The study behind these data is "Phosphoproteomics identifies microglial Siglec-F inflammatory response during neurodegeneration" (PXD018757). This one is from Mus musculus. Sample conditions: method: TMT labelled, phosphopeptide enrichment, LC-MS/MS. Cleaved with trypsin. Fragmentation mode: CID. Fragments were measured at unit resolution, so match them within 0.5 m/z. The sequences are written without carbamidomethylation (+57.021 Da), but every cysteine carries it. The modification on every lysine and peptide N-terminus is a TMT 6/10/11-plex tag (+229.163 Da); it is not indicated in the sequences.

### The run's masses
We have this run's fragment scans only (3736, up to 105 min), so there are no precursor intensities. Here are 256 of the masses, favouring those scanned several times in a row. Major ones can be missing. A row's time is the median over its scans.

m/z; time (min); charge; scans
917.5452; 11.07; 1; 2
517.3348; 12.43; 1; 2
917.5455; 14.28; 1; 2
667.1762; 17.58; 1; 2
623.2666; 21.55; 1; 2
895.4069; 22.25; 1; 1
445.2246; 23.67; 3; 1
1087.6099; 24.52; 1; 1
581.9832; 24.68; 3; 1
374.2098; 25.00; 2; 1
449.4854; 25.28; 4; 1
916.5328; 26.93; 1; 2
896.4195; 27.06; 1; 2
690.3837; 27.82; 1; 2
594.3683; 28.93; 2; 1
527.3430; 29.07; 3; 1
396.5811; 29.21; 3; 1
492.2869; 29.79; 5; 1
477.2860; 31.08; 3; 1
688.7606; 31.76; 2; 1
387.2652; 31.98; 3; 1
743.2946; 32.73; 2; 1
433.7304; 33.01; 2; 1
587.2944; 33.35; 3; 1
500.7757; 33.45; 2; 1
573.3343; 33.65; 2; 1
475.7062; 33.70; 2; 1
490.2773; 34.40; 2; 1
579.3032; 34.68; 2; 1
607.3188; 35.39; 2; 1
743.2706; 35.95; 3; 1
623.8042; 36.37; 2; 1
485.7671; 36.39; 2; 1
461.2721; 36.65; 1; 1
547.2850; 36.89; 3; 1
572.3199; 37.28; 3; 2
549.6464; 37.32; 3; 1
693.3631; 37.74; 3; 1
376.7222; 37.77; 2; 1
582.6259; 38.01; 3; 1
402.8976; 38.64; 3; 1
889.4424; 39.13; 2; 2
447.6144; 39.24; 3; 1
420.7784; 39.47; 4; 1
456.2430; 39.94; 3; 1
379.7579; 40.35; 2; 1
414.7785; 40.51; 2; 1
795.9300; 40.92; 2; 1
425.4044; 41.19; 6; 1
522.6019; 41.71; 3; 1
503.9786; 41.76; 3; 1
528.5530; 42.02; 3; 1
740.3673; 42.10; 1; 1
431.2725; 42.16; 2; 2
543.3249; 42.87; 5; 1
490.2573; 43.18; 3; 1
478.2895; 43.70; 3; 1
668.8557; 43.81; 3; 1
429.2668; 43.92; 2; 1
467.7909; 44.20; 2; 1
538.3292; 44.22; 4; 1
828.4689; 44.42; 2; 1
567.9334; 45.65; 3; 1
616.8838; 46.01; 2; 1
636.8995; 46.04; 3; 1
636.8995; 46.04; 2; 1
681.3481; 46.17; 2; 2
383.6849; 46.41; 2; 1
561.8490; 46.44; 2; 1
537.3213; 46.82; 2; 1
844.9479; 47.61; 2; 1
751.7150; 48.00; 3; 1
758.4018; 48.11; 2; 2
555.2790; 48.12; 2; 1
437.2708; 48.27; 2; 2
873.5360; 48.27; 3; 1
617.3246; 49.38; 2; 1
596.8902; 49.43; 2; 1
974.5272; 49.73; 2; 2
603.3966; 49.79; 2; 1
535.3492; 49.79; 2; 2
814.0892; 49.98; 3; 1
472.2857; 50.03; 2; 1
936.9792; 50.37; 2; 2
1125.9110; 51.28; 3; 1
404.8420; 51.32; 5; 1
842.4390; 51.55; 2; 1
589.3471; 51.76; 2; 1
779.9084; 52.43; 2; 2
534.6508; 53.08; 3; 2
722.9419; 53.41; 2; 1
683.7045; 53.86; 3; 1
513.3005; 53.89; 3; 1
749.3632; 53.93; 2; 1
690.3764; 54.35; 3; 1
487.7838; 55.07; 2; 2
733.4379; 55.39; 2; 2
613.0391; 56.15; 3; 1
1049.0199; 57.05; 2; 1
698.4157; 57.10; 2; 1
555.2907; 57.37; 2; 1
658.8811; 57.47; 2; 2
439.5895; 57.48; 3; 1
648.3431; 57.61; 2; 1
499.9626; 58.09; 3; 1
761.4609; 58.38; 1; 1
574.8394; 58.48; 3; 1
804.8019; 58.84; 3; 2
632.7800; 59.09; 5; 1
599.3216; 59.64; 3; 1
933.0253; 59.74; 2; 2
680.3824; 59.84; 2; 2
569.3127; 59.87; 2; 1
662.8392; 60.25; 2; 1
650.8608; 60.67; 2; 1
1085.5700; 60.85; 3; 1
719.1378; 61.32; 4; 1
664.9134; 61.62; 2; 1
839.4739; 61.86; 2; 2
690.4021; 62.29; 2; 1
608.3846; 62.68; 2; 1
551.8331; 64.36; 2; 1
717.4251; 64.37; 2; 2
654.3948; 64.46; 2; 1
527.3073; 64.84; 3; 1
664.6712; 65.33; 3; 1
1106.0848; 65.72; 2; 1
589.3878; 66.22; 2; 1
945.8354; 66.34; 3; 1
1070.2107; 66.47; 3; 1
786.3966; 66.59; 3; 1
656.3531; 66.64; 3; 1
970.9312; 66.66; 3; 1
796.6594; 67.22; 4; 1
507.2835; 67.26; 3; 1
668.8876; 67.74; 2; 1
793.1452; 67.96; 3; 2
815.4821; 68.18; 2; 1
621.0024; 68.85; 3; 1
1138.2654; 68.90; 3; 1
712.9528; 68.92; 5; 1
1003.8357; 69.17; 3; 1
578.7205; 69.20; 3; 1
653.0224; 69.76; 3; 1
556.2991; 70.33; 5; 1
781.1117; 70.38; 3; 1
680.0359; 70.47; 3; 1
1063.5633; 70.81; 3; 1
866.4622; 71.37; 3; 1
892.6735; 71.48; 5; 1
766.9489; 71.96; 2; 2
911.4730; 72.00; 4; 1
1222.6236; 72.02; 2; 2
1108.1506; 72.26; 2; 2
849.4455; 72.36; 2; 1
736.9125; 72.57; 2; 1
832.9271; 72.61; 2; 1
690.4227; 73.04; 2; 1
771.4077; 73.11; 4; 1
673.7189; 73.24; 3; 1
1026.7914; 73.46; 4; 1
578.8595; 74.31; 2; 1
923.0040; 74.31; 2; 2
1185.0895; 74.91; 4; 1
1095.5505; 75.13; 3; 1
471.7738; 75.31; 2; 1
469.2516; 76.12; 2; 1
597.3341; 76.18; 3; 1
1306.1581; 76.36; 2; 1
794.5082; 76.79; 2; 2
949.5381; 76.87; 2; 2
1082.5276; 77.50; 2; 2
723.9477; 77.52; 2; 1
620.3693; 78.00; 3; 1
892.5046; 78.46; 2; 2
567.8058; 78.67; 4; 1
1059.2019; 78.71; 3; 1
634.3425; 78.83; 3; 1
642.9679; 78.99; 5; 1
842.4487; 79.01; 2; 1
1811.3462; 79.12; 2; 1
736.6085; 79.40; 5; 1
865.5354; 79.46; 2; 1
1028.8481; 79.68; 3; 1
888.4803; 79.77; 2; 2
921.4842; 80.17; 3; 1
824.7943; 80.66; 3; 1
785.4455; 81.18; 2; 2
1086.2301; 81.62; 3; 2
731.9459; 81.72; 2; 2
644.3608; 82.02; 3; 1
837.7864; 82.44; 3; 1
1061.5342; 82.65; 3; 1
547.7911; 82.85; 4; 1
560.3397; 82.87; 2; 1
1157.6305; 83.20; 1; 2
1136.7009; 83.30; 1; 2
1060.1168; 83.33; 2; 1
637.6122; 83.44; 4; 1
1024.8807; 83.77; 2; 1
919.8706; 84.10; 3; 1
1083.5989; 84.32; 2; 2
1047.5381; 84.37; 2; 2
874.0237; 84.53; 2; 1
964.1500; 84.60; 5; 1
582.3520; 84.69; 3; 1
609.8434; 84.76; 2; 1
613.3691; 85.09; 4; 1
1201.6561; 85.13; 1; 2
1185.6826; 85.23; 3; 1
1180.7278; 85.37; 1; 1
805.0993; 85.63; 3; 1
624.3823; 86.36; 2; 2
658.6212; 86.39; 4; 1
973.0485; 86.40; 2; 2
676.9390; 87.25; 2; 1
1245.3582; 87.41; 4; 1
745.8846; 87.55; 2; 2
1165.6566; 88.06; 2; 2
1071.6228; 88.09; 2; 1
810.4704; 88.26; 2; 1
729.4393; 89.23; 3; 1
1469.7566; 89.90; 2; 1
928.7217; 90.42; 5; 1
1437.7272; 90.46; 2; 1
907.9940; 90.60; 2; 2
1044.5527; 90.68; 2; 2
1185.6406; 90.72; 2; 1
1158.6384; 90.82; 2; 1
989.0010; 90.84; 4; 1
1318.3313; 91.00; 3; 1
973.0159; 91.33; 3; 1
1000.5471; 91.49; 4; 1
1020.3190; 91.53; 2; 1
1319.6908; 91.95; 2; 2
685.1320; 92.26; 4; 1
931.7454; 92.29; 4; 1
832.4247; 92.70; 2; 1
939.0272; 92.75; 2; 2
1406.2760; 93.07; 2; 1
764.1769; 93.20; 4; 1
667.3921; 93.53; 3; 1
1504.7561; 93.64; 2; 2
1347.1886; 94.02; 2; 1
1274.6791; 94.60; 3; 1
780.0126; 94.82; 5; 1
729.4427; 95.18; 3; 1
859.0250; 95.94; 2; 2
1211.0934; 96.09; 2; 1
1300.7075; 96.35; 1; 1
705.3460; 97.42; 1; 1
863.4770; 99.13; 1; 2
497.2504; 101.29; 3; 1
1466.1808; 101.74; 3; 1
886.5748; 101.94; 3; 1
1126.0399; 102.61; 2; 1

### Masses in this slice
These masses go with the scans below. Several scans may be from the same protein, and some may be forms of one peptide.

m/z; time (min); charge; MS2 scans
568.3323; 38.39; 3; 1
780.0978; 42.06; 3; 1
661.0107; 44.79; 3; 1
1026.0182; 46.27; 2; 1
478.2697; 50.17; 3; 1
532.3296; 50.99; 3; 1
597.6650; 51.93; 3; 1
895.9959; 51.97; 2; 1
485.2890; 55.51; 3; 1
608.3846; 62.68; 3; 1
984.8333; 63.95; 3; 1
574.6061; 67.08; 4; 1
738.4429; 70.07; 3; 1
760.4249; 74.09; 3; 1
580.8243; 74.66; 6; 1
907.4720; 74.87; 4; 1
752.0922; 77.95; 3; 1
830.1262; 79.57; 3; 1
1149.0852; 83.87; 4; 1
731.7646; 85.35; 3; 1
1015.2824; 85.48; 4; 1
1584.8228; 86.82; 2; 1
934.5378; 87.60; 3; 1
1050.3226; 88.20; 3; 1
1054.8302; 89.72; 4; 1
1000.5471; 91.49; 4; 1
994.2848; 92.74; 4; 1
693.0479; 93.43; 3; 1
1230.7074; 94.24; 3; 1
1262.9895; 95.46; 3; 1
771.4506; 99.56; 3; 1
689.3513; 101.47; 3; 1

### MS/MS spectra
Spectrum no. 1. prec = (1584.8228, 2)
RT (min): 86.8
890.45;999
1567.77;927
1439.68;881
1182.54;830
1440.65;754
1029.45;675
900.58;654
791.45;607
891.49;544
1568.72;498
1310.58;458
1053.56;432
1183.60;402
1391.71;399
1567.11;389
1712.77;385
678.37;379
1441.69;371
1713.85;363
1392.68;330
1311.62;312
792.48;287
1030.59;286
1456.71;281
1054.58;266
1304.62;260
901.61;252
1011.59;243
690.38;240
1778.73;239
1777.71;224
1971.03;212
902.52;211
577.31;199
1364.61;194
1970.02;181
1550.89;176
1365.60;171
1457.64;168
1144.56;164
Putative IDs:
1) YVWLVYEQEQPLSCDEPILSNK (confidence 99%)
Source protein: Phosphatidylethanolamine-binding protein 1 (Pebp1, P70296)
What each peak is: 577.31 y3; 690.38 y4; 900.58 y6; 1029.45 y7; 1144.56 y8; 1304.62 y9; 1391.71 y10; 678.37 b3; 791.45 b4; 890.45 b5; 1053.56 b6; 1182.54 b7; 1310.58 b8; 1439.68 b9; 1567.77 b10; 1011.59 y7-H2O; 1970.02 y15-NH3; 792.48 b4 M+1; 891.49 b5 M+1; 901.61 y6 M+1; 1030.59 y7 M+1; 1054.58 b6 M+1; 1183.60 b7 M+1; 1311.62 b8 M+1; 1392.68 y10 M+1; 1440.65 b9 M+1; 1568.72 b10 M+1; 1971.03 y15-NH3 M+1

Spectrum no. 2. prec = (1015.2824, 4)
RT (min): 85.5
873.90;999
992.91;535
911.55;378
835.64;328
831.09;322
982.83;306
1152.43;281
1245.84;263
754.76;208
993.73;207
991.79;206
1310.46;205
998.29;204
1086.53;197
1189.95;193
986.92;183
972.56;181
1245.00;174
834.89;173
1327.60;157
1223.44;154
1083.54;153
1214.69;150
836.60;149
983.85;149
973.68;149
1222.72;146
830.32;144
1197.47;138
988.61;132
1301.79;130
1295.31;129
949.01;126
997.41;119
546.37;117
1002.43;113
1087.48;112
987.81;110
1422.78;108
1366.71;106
Putative IDs:
1) ACVIHGTDLKDFTSEQIDEILQNHTEIVFAR (confidence 90%)
Source protein: Sodium/potassium-transporting ATPase subunit alpha-3 (Atp1a3, Q6PIC6)
What each peak is: 835.64 y7; 972.56 y8; 1086.53 y9; 1214.69 y10; 1327.60 y11; 992.91 y23+++; 1083.54 b8; 834.89 b11++; 873.90 b19+++; 911.55 b20+++; 991.79 b22+++; 1189.95 b27+++; 949.01 b21+++ or y22-H2O+++; 836.60 y7 M+1; 1087.48 y9 M+1

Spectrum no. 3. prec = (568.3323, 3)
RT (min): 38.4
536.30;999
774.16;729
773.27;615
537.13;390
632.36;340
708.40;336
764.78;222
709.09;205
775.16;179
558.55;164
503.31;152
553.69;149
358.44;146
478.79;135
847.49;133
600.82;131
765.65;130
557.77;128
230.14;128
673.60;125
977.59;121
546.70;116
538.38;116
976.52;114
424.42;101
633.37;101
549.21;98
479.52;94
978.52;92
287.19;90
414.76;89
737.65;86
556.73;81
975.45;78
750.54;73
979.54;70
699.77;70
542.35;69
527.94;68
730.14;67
Putative IDs:
1) QKLQDETNLR (confidence 99%)
Source protein: Glial fibrillary acidic protein (Gfap, P03995)
What each peak is: 503.31 y4; 632.36 y5; 673.60 y9++; 414.76 b3++; 478.79 b4++; 536.30 b5++; 600.82 b6++; 708.40 b8++; 764.78 b9++; 358.44 b2++ or b1; 633.37 y5 M+1

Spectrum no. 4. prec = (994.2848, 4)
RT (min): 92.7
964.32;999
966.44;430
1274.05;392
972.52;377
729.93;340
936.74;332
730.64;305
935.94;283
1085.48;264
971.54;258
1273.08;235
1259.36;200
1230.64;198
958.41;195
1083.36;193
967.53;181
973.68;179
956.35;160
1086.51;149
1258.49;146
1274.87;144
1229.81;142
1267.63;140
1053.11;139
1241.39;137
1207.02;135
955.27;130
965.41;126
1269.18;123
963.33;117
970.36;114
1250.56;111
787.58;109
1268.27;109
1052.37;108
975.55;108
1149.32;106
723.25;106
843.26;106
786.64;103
Putative IDs:
1) QLQELEDKQNADISAMQDTINKLENELR (confidence 90%)
Source protein: Neurofilament light polypeptide (Nefl, P08551)
What each peak is: 729.93 y10++; 787.58 y11++; 964.32 y21+++; 970.36 b6; 1085.48 b7; 843.26 b10++; 1086.51 b7 M+1

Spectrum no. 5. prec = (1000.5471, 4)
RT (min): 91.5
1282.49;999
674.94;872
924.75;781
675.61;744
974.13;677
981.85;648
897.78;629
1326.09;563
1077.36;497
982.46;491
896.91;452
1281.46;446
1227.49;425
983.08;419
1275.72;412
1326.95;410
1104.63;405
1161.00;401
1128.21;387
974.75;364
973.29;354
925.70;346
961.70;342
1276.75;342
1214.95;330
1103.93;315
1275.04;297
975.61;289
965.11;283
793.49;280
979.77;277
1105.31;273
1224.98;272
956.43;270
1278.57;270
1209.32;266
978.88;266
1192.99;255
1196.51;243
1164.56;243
Putative IDs:
1) QLENLEQQKYDDEDISEDIKFLLEK (confidence 90%)
Source protein: V-type proton ATPase subunit H (Atp6v1h, Q8BVE3)
What each peak is: 1214.95 y24+++; 956.43 b6; 924.75 b11++; 981.85 b12++; 1103.93 b14++; 1161.00 b15++; 1326.09 b18++

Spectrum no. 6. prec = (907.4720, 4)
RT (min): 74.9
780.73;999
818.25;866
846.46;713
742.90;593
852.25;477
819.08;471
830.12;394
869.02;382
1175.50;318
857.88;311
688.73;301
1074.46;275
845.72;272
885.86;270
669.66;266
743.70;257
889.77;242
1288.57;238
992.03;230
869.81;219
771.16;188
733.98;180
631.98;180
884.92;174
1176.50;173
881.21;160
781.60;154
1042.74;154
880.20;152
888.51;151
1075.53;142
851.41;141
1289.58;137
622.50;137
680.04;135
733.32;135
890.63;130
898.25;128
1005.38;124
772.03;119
Putative IDs:
1) SKNYEFMWNPHLGYILTCPSNLGTGLR (confidence 90%)
Source protein: Creatine kinase B-type (Ckb, Q04447)
What each peak is: 1074.46 y10; 1175.50 y11; 1288.57 y12; 680.04 b7++; 830.12 b9++; 688.73 b13+++; 742.90 b14+++; 780.73 b15+++; 818.25 b16+++; 1075.53 y10 M+1; 1176.50 y11 M+1; 1289.58 y12 M+1

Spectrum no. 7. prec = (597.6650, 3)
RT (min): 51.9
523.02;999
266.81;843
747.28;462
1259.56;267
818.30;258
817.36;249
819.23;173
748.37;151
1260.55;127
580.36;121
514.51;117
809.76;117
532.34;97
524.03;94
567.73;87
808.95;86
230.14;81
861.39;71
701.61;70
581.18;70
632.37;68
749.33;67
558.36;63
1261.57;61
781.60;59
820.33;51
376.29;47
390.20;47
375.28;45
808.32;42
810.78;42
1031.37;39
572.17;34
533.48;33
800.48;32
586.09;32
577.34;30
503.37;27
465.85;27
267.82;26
Putative IDs:
1) CLEDNLGIDKR (confidence 99%)
Source protein: Excitatory amino acid transporter 2 (Slc1a2, P43006)
What each peak is: 532.34 y2; 266.81 y2++; 817.36 y5; 465.85 y6++; 523.02 y7++; 580.36 y8++; 701.61 y10++; 390.20 b1; 503.37 b2; 632.37 b3; 747.28 b4; 861.39 b5; 1031.37 b7; 1259.56 b9; 808.95 b10++; 533.48 y2 M+1; 748.37 b4 M+1; 1260.55 b9 M+1

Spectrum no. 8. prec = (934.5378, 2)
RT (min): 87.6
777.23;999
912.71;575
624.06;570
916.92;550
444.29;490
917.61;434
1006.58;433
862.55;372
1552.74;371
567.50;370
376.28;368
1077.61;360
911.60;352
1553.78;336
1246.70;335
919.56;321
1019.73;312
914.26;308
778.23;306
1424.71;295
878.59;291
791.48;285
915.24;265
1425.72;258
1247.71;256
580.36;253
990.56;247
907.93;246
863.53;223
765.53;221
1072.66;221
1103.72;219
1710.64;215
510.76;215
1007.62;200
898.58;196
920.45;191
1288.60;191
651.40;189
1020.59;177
Putative IDs:
1) VDFSLAGALNAGFK (confidence 99%)
Source protein: Glial fibrillary acidic protein (Gfap, P03995)
What each peak is: 376.28 y1; 580.36 y3; 651.40 y4; 765.53 y5; 878.59 y6; 1006.58 y8; 1077.61 y9; 1424.71 y12; 444.29 b2; 791.48 b5; 862.55 b6; 919.56 b7; 990.56 b8; 1103.72 b9; 1288.60 b11; 863.53 b6 M+1; 920.45 b7 M+1; 1007.62 y8 M+1; 1425.72 y12 M+1

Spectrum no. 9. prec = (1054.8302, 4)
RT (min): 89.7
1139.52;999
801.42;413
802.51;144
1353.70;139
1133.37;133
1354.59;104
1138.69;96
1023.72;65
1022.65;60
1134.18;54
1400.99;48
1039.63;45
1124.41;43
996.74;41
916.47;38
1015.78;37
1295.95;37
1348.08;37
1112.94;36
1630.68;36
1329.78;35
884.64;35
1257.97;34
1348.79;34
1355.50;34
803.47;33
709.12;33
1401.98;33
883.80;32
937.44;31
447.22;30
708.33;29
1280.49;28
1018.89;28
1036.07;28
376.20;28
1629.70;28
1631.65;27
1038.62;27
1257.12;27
Putative IDs:
1) TFTTQETITNAETAKEWFLEAAKDPSAVAK isolated at M+1 (confidence 80%)
Source protein: Glucose-6-phosphate isomerase (Gpi, P06745), if the peptide is right
What each peak is: 376.20 y1; 447.22 y2; 801.42 y6; 916.47 y7; 1295.95 y29+++; 937.44 b6; 1038.62 b7; 1112.94 b16++; 1400.99 b20++; 1348.79 b10-H2O; 1039.63 b15-H2O++; 802.51 y6 M+1

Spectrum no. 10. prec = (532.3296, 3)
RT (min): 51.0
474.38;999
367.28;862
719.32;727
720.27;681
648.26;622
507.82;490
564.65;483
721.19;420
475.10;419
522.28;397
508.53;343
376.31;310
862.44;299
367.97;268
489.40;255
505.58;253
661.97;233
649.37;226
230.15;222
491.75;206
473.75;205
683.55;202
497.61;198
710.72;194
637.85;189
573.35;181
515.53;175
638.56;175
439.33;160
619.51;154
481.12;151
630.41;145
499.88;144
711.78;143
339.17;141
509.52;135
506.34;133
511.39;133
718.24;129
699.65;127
Putative IDs:
1) QFEVEKK (confidence 75%)
Source protein: Leucine-rich repeat- and IQ domain-containing protein 1 (Lrriq1, Q0P5X1), if the peptide is right
What each peak is: 376.31 y1; 619.51 y6++; 367.28 b4++; 862.44 b5 or y3

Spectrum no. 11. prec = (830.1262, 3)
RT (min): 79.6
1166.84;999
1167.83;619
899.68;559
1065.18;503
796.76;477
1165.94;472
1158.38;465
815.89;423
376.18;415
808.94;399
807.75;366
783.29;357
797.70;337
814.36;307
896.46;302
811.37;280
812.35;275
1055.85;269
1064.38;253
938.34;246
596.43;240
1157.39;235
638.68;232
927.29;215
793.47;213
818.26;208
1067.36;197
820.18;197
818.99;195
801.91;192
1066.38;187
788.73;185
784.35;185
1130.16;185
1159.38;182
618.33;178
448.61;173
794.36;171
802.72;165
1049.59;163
Putative IDs:
1) MSSTFIGNSTAIQELFKR (confidence 55%)
2) M(+15.99)SATFIGNSTAIQELFKR (confidence 20%)
3) M(+15.99)ASTFIGNSTAIQELFKR (confidence 15%)
Source protein: Tubulin beta-3 chain (Tubb3, Q9ERD7), if the peptide is right
What each peak is (first sequence): 1049.59 y6; 796.76 y12++; 927.29 y14++; 783.29 b5; 896.46 b6; 1067.36 b8; 618.33 b4-H2O or y14+++

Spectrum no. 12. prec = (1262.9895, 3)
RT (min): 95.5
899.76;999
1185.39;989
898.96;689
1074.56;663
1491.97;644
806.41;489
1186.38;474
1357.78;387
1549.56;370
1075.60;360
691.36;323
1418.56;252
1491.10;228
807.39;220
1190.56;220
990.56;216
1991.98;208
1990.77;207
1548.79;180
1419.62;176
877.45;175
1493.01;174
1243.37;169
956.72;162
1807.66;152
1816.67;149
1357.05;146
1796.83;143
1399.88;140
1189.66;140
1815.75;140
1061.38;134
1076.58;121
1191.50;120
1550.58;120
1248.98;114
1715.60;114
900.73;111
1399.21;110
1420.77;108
Putative IDs:
1) QAFDDAIAELDTLNEDSYKDSTLIMQLLR (confidence 90%)
Source protein: 14-3-3 protein eta (Ywhah, P68510)
What each peak is: 1074.56 y9; 1189.66 y10; 898.96 y13++; 956.72 y14++; 1185.39 y18++; 1399.21 y22++; 1491.10 y24++; 1548.79 y25++; 1715.60 y28++; 691.36 b4; 806.41 b5; 877.45 b6; 990.56 b7; 1190.56 b9; 1418.56 b11; 1357.05 b20++; 807.39 b5 M+1; 1075.60 y9 M+1; 1191.50 b9 M+1; 1419.62 b11 M+1

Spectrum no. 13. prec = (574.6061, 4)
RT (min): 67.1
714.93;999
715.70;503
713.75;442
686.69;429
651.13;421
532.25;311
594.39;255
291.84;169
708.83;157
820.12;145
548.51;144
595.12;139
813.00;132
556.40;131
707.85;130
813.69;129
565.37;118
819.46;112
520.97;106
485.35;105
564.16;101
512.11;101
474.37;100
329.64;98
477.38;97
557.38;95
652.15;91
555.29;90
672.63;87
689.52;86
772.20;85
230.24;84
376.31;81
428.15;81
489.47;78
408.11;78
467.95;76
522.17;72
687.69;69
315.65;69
Putative IDs:
1) AKPVVSFIAGITAPPGRR (confidence 99%)
Source protein: Succinate--CoA ligase [ADP/GDP-forming] subunit alpha, mitochondrial (Suclg1, Q9WUM5)
What each peak is: 485.35 y4; 291.84 y5++; 555.29 y11++; 819.46 y16++; 329.64 b2++; 477.38 b5++; 520.97 b6++; 594.39 b7++; 651.13 b8++; 686.69 b9++; 714.93 b10++; 565.37 y5-NH3; 489.47 y10-H2O++; 813.00 b12-H2O++

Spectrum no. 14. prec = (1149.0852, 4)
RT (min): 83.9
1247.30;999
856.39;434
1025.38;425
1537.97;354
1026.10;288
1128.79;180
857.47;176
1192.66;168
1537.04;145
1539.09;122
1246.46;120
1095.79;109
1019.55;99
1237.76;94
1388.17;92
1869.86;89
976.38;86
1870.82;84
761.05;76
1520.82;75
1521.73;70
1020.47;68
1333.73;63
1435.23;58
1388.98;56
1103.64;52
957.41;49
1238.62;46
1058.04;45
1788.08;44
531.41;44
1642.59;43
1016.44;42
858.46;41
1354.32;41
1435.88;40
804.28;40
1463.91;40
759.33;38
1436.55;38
Putative IDs:
1) DEDKDKVGNIEYFGMGGYYGFPLQYYPYYGK (confidence 90%)
Source protein: Sodium/potassium-transporting ATPase subunit beta-1 (Atp1b1, P14094)
What each peak is: 856.39 y5; 1019.55 y6; 1520.82 y10; 761.05 y10++; 1026.10 y14++; 531.41 b5++; 1435.23 b19++; 1463.91 b20++; 976.38 b20+++; 1537.04 b21++; 1025.38 b21+++; 1642.59 b23++; 1788.08 b25++; 1192.66 b25+++; 1869.86 y13-H2O or b26++; 857.47 y5 M+1; 1020.47 y6 M+1; 1521.73 y10 M+1

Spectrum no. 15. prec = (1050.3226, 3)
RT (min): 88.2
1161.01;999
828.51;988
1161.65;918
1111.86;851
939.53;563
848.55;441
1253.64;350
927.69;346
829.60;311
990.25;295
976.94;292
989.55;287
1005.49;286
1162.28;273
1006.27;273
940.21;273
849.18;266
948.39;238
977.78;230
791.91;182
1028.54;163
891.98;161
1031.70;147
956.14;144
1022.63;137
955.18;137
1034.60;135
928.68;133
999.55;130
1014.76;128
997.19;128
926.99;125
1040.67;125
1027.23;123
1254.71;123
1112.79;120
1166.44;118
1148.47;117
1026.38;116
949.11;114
Putative IDs:
1) IKPTTLQVENISIGGVLVPLELK (confidence 99%)
Source protein: CB1 cannabinoid receptor-interacting protein 1 (Cnrip1, Q5M8N0)
What each peak is: 828.51 y5; 927.69 y6; 1040.67 y7; 1253.64 y10; 955.18 y16++; 999.55 b5; 791.91 b10++; 848.55 b11++; 891.98 b12++; 1005.49 b15++; 1111.86 b17++; 1161.01 b18++; 1022.63 y7-H2O; 939.53 b13-H2O++; 829.60 y5 M+1; 928.68 y6 M+1; 1254.71 y10 M+1

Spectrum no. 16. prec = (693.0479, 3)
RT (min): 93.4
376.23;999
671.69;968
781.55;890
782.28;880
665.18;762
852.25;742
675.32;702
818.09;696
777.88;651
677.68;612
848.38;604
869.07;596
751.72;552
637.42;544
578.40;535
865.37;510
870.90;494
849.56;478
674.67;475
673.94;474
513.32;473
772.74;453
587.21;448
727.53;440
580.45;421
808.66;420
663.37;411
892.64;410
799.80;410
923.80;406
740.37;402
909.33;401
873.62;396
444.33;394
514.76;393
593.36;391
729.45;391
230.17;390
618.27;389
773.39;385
Putative IDs: no peptide assigned

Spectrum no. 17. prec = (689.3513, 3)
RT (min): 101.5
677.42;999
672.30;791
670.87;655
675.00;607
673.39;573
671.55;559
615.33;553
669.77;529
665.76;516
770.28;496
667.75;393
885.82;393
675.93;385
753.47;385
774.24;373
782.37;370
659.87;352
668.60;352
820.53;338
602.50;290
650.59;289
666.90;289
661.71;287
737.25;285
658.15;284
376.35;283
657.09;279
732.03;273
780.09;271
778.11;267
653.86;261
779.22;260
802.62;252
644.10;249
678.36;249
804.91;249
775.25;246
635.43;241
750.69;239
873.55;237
Putative IDs: no reliable match

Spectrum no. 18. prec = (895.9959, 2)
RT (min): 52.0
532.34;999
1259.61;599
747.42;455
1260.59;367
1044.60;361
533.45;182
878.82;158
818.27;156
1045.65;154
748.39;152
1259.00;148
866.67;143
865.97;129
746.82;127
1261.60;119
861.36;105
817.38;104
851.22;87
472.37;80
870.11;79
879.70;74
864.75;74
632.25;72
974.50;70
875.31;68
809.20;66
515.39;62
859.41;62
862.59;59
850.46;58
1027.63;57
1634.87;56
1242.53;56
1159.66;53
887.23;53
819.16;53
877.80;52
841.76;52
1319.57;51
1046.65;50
Same neutral mass as scan 7, in a different charge state and at about the same time. The peaks in common include scan 7's b3, b4, b5, b9, y2 and y5.
Putative IDs:
1) CLEDNLGIDKR (confidence 99%)
Source protein: Excitatory amino acid transporter 2 (Slc1a2, P43006)
What each peak is: 532.34 y2; 817.38 y5; 1044.60 y7; 1159.66 y8; 632.25 b3; 747.42 b4; 861.36 b5; 974.50 b6; 1259.61 b9; 515.39 y2-NH3; 1027.63 y7-NH3; 1242.53 b9-NH3; 533.45 y2 M+1; 748.39 b4 M+1; 1045.65 y7 M+1; 1260.59 b9 M+1

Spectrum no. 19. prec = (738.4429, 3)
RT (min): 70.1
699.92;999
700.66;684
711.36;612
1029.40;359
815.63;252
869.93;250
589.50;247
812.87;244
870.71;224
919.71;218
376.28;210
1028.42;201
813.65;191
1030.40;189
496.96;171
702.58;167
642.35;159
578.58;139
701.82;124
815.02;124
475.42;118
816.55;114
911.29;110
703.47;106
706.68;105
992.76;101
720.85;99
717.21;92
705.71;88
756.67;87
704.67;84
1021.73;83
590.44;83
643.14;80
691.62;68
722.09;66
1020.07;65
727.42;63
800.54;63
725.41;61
Putative IDs:
1) YLKEYQDLLNVK (confidence 99%)
Source protein: Neurofilament light polypeptide (Nefl, P08551)
What each peak is: 376.28 y1; 475.42 y2; 589.50 y3; 702.58 y4; 815.63 y5; 911.29 y11++; 992.76 b4; 496.96 b4++; 578.58 b5++; 642.35 b6++; 699.92 b7++; 756.67 b8++; 869.93 b10++; 919.71 b11++; 590.44 y3 M+1; 816.55 y5 M+1

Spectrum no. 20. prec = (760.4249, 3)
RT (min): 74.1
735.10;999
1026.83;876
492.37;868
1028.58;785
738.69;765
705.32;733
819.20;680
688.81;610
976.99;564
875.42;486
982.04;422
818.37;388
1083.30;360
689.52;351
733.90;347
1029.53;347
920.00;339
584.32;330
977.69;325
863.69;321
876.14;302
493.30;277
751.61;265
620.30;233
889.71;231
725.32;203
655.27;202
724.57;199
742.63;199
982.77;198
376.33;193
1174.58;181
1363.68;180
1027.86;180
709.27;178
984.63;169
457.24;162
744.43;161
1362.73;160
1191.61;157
Putative IDs: not identified

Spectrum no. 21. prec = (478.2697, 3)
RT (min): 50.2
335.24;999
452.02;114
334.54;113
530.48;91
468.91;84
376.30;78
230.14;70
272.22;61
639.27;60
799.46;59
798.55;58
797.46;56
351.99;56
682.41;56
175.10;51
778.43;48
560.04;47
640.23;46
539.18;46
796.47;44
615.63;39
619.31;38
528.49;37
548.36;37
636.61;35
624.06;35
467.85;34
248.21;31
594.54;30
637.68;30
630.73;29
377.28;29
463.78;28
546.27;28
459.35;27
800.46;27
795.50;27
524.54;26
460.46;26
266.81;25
Putative IDs: no reliable match

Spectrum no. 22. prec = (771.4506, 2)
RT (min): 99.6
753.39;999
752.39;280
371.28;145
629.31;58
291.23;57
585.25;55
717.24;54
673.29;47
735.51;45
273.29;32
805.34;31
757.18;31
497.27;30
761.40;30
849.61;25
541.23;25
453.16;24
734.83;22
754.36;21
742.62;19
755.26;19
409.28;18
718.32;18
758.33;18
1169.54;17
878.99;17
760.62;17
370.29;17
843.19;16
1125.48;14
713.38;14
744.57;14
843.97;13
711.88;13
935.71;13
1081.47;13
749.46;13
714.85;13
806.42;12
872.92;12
Putative IDs: unidentified

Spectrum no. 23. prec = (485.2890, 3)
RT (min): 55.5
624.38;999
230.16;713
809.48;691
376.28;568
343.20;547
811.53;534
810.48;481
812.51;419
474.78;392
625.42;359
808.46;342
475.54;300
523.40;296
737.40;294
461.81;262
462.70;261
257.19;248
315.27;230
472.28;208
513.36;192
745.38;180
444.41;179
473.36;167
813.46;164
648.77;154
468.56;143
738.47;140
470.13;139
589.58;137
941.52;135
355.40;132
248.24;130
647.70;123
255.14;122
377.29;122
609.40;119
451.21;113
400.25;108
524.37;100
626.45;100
Putative IDs:
1) LEWSPVHK (confidence 60%)
Source protein: V-type proton ATPase subunit H (Atp6v1h, Q8BVE3), if the peptide is right
What each peak is: 376.28 y1; 513.36 y2; 257.19 y2++; 355.40 y4++; 343.20 b1; 472.28 b2; 745.38 b4; 941.52 b6; 315.27 a1; 377.29 y1 M+1

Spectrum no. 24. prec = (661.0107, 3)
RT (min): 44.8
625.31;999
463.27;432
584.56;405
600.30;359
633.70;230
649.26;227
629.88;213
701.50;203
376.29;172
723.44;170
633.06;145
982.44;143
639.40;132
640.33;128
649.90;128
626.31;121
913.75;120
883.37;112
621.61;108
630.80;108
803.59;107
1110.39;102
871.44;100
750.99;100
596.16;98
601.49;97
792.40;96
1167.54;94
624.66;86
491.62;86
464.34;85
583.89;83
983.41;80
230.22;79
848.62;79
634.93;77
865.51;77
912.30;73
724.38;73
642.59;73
Putative IDs:
1) YNTDCVQGLTHSK (confidence 99%)
Source protein: Sodium/potassium-transporting ATPase subunit alpha-3 (Atp1a3, Q6PIC6)
What each peak is: 376.29 y1; 463.27 y2; 600.30 y3; 701.50 y4; 871.44 y6; 629.88 y9++; 723.44 b4; 883.37 b5; 982.44 b6; 1110.39 b7; 1167.54 b8; 584.56 b8++; 803.59 b12++; 865.51 b5-H2O; 750.99 b11-H2O++; 491.62 b6++ or y7-H2O++; 464.34 y2 M+1; 601.49 y3 M+1; 724.38 b4 M+1; 983.41 b6 M+1

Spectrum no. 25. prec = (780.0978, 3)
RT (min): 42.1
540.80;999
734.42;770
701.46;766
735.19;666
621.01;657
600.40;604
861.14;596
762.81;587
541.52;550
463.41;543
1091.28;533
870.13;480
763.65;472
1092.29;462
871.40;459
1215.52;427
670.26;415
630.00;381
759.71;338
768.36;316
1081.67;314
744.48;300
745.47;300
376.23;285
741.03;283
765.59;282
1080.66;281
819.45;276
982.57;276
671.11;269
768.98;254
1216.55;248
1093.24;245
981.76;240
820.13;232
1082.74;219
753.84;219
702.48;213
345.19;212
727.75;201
Against scan 24, this peptide measures about 357.26 Da heavier. The peaks in common include scan 24's y1, y2, y3, y4, y6 and y9++. Shifted by that mass, divided by the ion's charge: that scan's b4 to 1080.66 (b5 here), b8++ to 762.81 (b9++ here).
Putative IDs:
1) KYNTDCVQGLTHSK (confidence 99%)
Source protein: Sodium/potassium-transporting ATPase subunit alpha-3 (Atp1a3, Q6PIC6)
What each peak is: 376.23 y1; 463.41 y2; 600.40 y3; 701.46 y4; 871.40 y6; 630.00 y9++; 1080.66 b5; 670.26 b7++; 734.42 b8++; 762.81 b9++; 819.45 b10++; 870.13 b11++; 753.84 b9-H2O++; 861.14 b11-H2O++; 702.48 y4 M+1

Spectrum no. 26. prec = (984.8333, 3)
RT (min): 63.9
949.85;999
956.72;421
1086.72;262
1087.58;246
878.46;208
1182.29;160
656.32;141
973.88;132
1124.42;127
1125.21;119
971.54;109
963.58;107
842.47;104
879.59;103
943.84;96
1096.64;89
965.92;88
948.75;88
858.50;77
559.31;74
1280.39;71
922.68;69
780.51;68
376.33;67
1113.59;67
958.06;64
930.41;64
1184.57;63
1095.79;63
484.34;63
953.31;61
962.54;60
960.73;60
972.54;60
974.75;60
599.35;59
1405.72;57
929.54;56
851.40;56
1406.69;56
Putative IDs: none found

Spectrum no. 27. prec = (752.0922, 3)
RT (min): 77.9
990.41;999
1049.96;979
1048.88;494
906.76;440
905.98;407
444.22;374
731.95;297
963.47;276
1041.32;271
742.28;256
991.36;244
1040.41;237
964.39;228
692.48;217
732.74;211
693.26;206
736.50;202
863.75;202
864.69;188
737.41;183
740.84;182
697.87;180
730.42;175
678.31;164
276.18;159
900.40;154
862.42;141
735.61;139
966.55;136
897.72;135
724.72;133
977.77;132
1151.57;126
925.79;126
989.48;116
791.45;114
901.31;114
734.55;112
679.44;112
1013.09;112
Relative to scan 8, this peptide measures about 386.19 Da heavier. Recurring here: that scan's b2, b5 and b6. Shifted by that mass: that scan's y3 to 966.55 (y6 here), y5 to 1151.57 (y8 here).
Putative IDs:
1) VDFSLAGALNAGFKETR (confidence 99%)
Source protein: Glial fibrillary acidic protein (Gfap, P03995)
What each peak is: 276.18 y2; 966.55 y6; 1151.57 y8; 905.98 y15++; 963.47 y16++; 444.22 b2; 678.31 b4; 791.45 b5; 862.42 b6; 925.79 b14++; 1040.41 b16++; 990.41 b8 or b15++

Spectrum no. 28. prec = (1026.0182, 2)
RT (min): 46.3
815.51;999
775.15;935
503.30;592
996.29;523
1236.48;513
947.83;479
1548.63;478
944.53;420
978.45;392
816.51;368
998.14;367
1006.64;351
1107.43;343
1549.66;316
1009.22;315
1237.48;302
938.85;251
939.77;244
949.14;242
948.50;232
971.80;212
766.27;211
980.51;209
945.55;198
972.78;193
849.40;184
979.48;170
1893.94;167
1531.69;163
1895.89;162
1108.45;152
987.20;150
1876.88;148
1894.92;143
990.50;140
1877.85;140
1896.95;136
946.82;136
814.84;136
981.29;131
Putative IDs:
1) SADCSVEEEPWKR (confidence 99%)
Source protein: Excitatory amino acid transporter 2 (Slc1a2, P43006)
What each peak is: 815.51 y4; 944.53 y5; 1548.63 y10; 775.15 y10++; 503.30 b3; 849.40 b6; 978.45 b7; 1107.43 b8; 1236.48 b9; 1876.88 b12; 938.85 b12++; 1531.69 y10-NH3; 816.51 y4 M+1; 945.55 y5 M+1; 979.48 b7 M+1; 1108.45 b8 M+1; 1237.48 b9 M+1; 1549.66 y10 M+1; 1877.85 b12 M+1

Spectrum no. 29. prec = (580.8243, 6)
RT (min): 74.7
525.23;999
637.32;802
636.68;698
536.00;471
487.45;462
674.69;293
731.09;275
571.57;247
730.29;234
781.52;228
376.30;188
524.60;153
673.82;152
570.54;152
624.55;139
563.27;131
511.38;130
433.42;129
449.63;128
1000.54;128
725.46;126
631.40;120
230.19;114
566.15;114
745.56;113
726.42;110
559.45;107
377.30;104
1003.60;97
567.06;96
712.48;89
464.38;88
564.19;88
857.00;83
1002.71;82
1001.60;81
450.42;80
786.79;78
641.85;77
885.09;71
Putative IDs:
1) HIADLAGNPEVILPVPAFNVINGGSHAGNK (confidence 90%)
Source protein: Alpha-enolase (Eno1, P17182)
What each peak is: 376.30 y1; 536.00 y9++; 641.85 y11++; 571.57 y15+++; 636.68 y17+++; 674.69 y18+++; 511.38 b8++; 624.55 b10++; 673.82 b11++; 786.79 b13++; 885.09 b15++; 1003.60 b8-H2O

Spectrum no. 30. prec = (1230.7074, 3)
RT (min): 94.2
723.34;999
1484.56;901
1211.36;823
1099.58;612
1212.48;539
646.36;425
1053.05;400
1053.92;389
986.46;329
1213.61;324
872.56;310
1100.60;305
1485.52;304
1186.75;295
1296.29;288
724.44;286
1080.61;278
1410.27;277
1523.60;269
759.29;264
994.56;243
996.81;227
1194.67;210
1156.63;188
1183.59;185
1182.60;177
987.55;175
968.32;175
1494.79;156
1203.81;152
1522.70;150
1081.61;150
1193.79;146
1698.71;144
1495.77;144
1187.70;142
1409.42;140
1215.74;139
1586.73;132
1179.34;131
Putative IDs:
1) SITDIINIGIGGSDLGPLMVTEALKPYSK (confidence 99%)
Source protein: Glucose-6-phosphate isomerase (Gpi, P06745)
What each peak is: 723.34 y4; 1080.61 y5; 1193.79 y6; 1494.79 y9; 996.81 y14++; 1053.05 y15++; 1182.60 y18++; 1211.36 y19++; 1296.29 y21++; 1410.27 y23++; 1522.70 y25++; 646.36 b4; 759.29 b5; 872.56 b6; 986.46 b7; 1099.58 b8; 1156.63 b9; 1484.56 b25++; 724.44 y4 M+1; 987.55 b7 M+1; 1100.60 b8 M+1; 1495.77 y9 M+1

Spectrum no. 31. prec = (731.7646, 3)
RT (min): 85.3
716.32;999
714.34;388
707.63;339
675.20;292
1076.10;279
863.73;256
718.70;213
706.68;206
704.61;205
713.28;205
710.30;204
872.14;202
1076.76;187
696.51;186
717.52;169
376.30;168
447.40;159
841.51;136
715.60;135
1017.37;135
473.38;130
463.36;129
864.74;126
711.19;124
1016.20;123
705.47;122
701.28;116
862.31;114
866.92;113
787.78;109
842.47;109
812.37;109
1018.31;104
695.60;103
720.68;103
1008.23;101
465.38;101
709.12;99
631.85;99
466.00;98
Putative IDs: none found

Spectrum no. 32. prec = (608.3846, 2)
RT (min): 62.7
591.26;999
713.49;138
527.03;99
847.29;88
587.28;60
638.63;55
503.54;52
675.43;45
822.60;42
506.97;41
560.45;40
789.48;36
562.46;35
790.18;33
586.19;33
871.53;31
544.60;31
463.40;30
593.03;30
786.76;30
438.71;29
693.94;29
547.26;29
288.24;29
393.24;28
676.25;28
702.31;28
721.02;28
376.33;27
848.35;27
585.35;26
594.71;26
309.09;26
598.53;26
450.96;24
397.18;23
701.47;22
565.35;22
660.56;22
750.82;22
Putative IDs: no confident match

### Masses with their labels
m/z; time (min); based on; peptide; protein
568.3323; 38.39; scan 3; QKLQDETNLR; Gfap
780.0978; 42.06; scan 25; KYNTDCVQGLTHSK; Atp1a3
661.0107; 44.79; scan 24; YNTDCVQGLTHSK; Atp1a3
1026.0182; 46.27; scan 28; SADCSVEEEPWKR; Slc1a2
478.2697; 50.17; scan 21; unknown; -
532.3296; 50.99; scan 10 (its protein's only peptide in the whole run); QFEVEKK (uncertain); Lrriq1, if the peptide is right (rests on one peptide)
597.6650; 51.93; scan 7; CLEDNLGIDKR; Slc1a2
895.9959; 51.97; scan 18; CLEDNLGIDKR; Slc1a2
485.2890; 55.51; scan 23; LEWSPVHK (uncertain); Atp6v1h, if the peptide is right
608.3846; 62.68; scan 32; unknown; -
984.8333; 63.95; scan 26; unknown; -
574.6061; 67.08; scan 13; AKPVVSFIAGITAPPGRR; Suclg1
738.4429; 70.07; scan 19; YLKEYQDLLNVK; Nefl
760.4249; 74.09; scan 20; unknown; -
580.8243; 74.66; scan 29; HIADLAGNPEVILPVPAFNVINGGSHAGNK; Eno1
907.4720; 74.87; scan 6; SKNYEFMWNPHLGYILTCPSNLGTGLR; Ckb
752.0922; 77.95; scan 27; VDFSLAGALNAGFKETR; Gfap
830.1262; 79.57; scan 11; MSSTFIGNSTAIQELFKR (uncertain); Tubb3, if the peptide is right
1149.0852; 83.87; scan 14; DEDKDKVGNIEYFGMGGYYGFPLQYYPYYGK; Atp1b1
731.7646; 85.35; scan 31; unknown; -
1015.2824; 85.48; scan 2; ACVIHGTDLKDFTSEQIDEILQNHTEIVFAR; Atp1a3
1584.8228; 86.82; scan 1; YVWLVYEQEQPLSCDEPILSNK; Pebp1
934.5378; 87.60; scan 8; VDFSLAGALNAGFK; Gfap
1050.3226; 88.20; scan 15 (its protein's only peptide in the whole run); IKPTTLQVENISIGGVLVPLELK; Cnrip1 (rests on one peptide)
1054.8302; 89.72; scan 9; TFTTQETITNAETAKEWFLEAAKDPSAVAK isolated at M+1 (uncertain); Gpi, if the peptide is right
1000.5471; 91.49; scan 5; QLENLEQQKYDDEDISEDIKFLLEK; Atp6v1h
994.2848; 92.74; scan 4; QLQELEDKQNADISAMQDTINKLENELR; Nefl
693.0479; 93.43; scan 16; unknown; -
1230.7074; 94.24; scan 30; SITDIINIGIGGSDLGPLMVTEALKPYSK; Gpi
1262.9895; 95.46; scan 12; QAFDDAIAELDTLNEDSYKDSTLIMQLLR; Ywhah
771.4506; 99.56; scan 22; unknown; -
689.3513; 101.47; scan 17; unknown; -

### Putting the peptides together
- Scans 2, 24 and 25: 3 peptides of Sodium/potassium-transporting ATPase subunit alpha-3 (Atp1a3, Q6PIC6). These scans cover residues 44-57 and 652-682 of its 1013 residues.
- Scans 3, 8 and 27: 3 peptides of Glial fibrillary acidic protein (Gfap, P03995). These scans cover residues 47-63 and 150-159 of its 430 residues.
- Scans 4 and 19: 2 peptides of Neurofilament light polypeptide (Nefl, P08551). These scans cover residues 333-360 and 369-380 of its 543 residues.
- Scans 7, 18 and 28: 2 peptides of Excitatory amino acid transporter 2 (Slc1a2, P43006). These scans cover residues 373-383 and 558-570 of its 572 residues.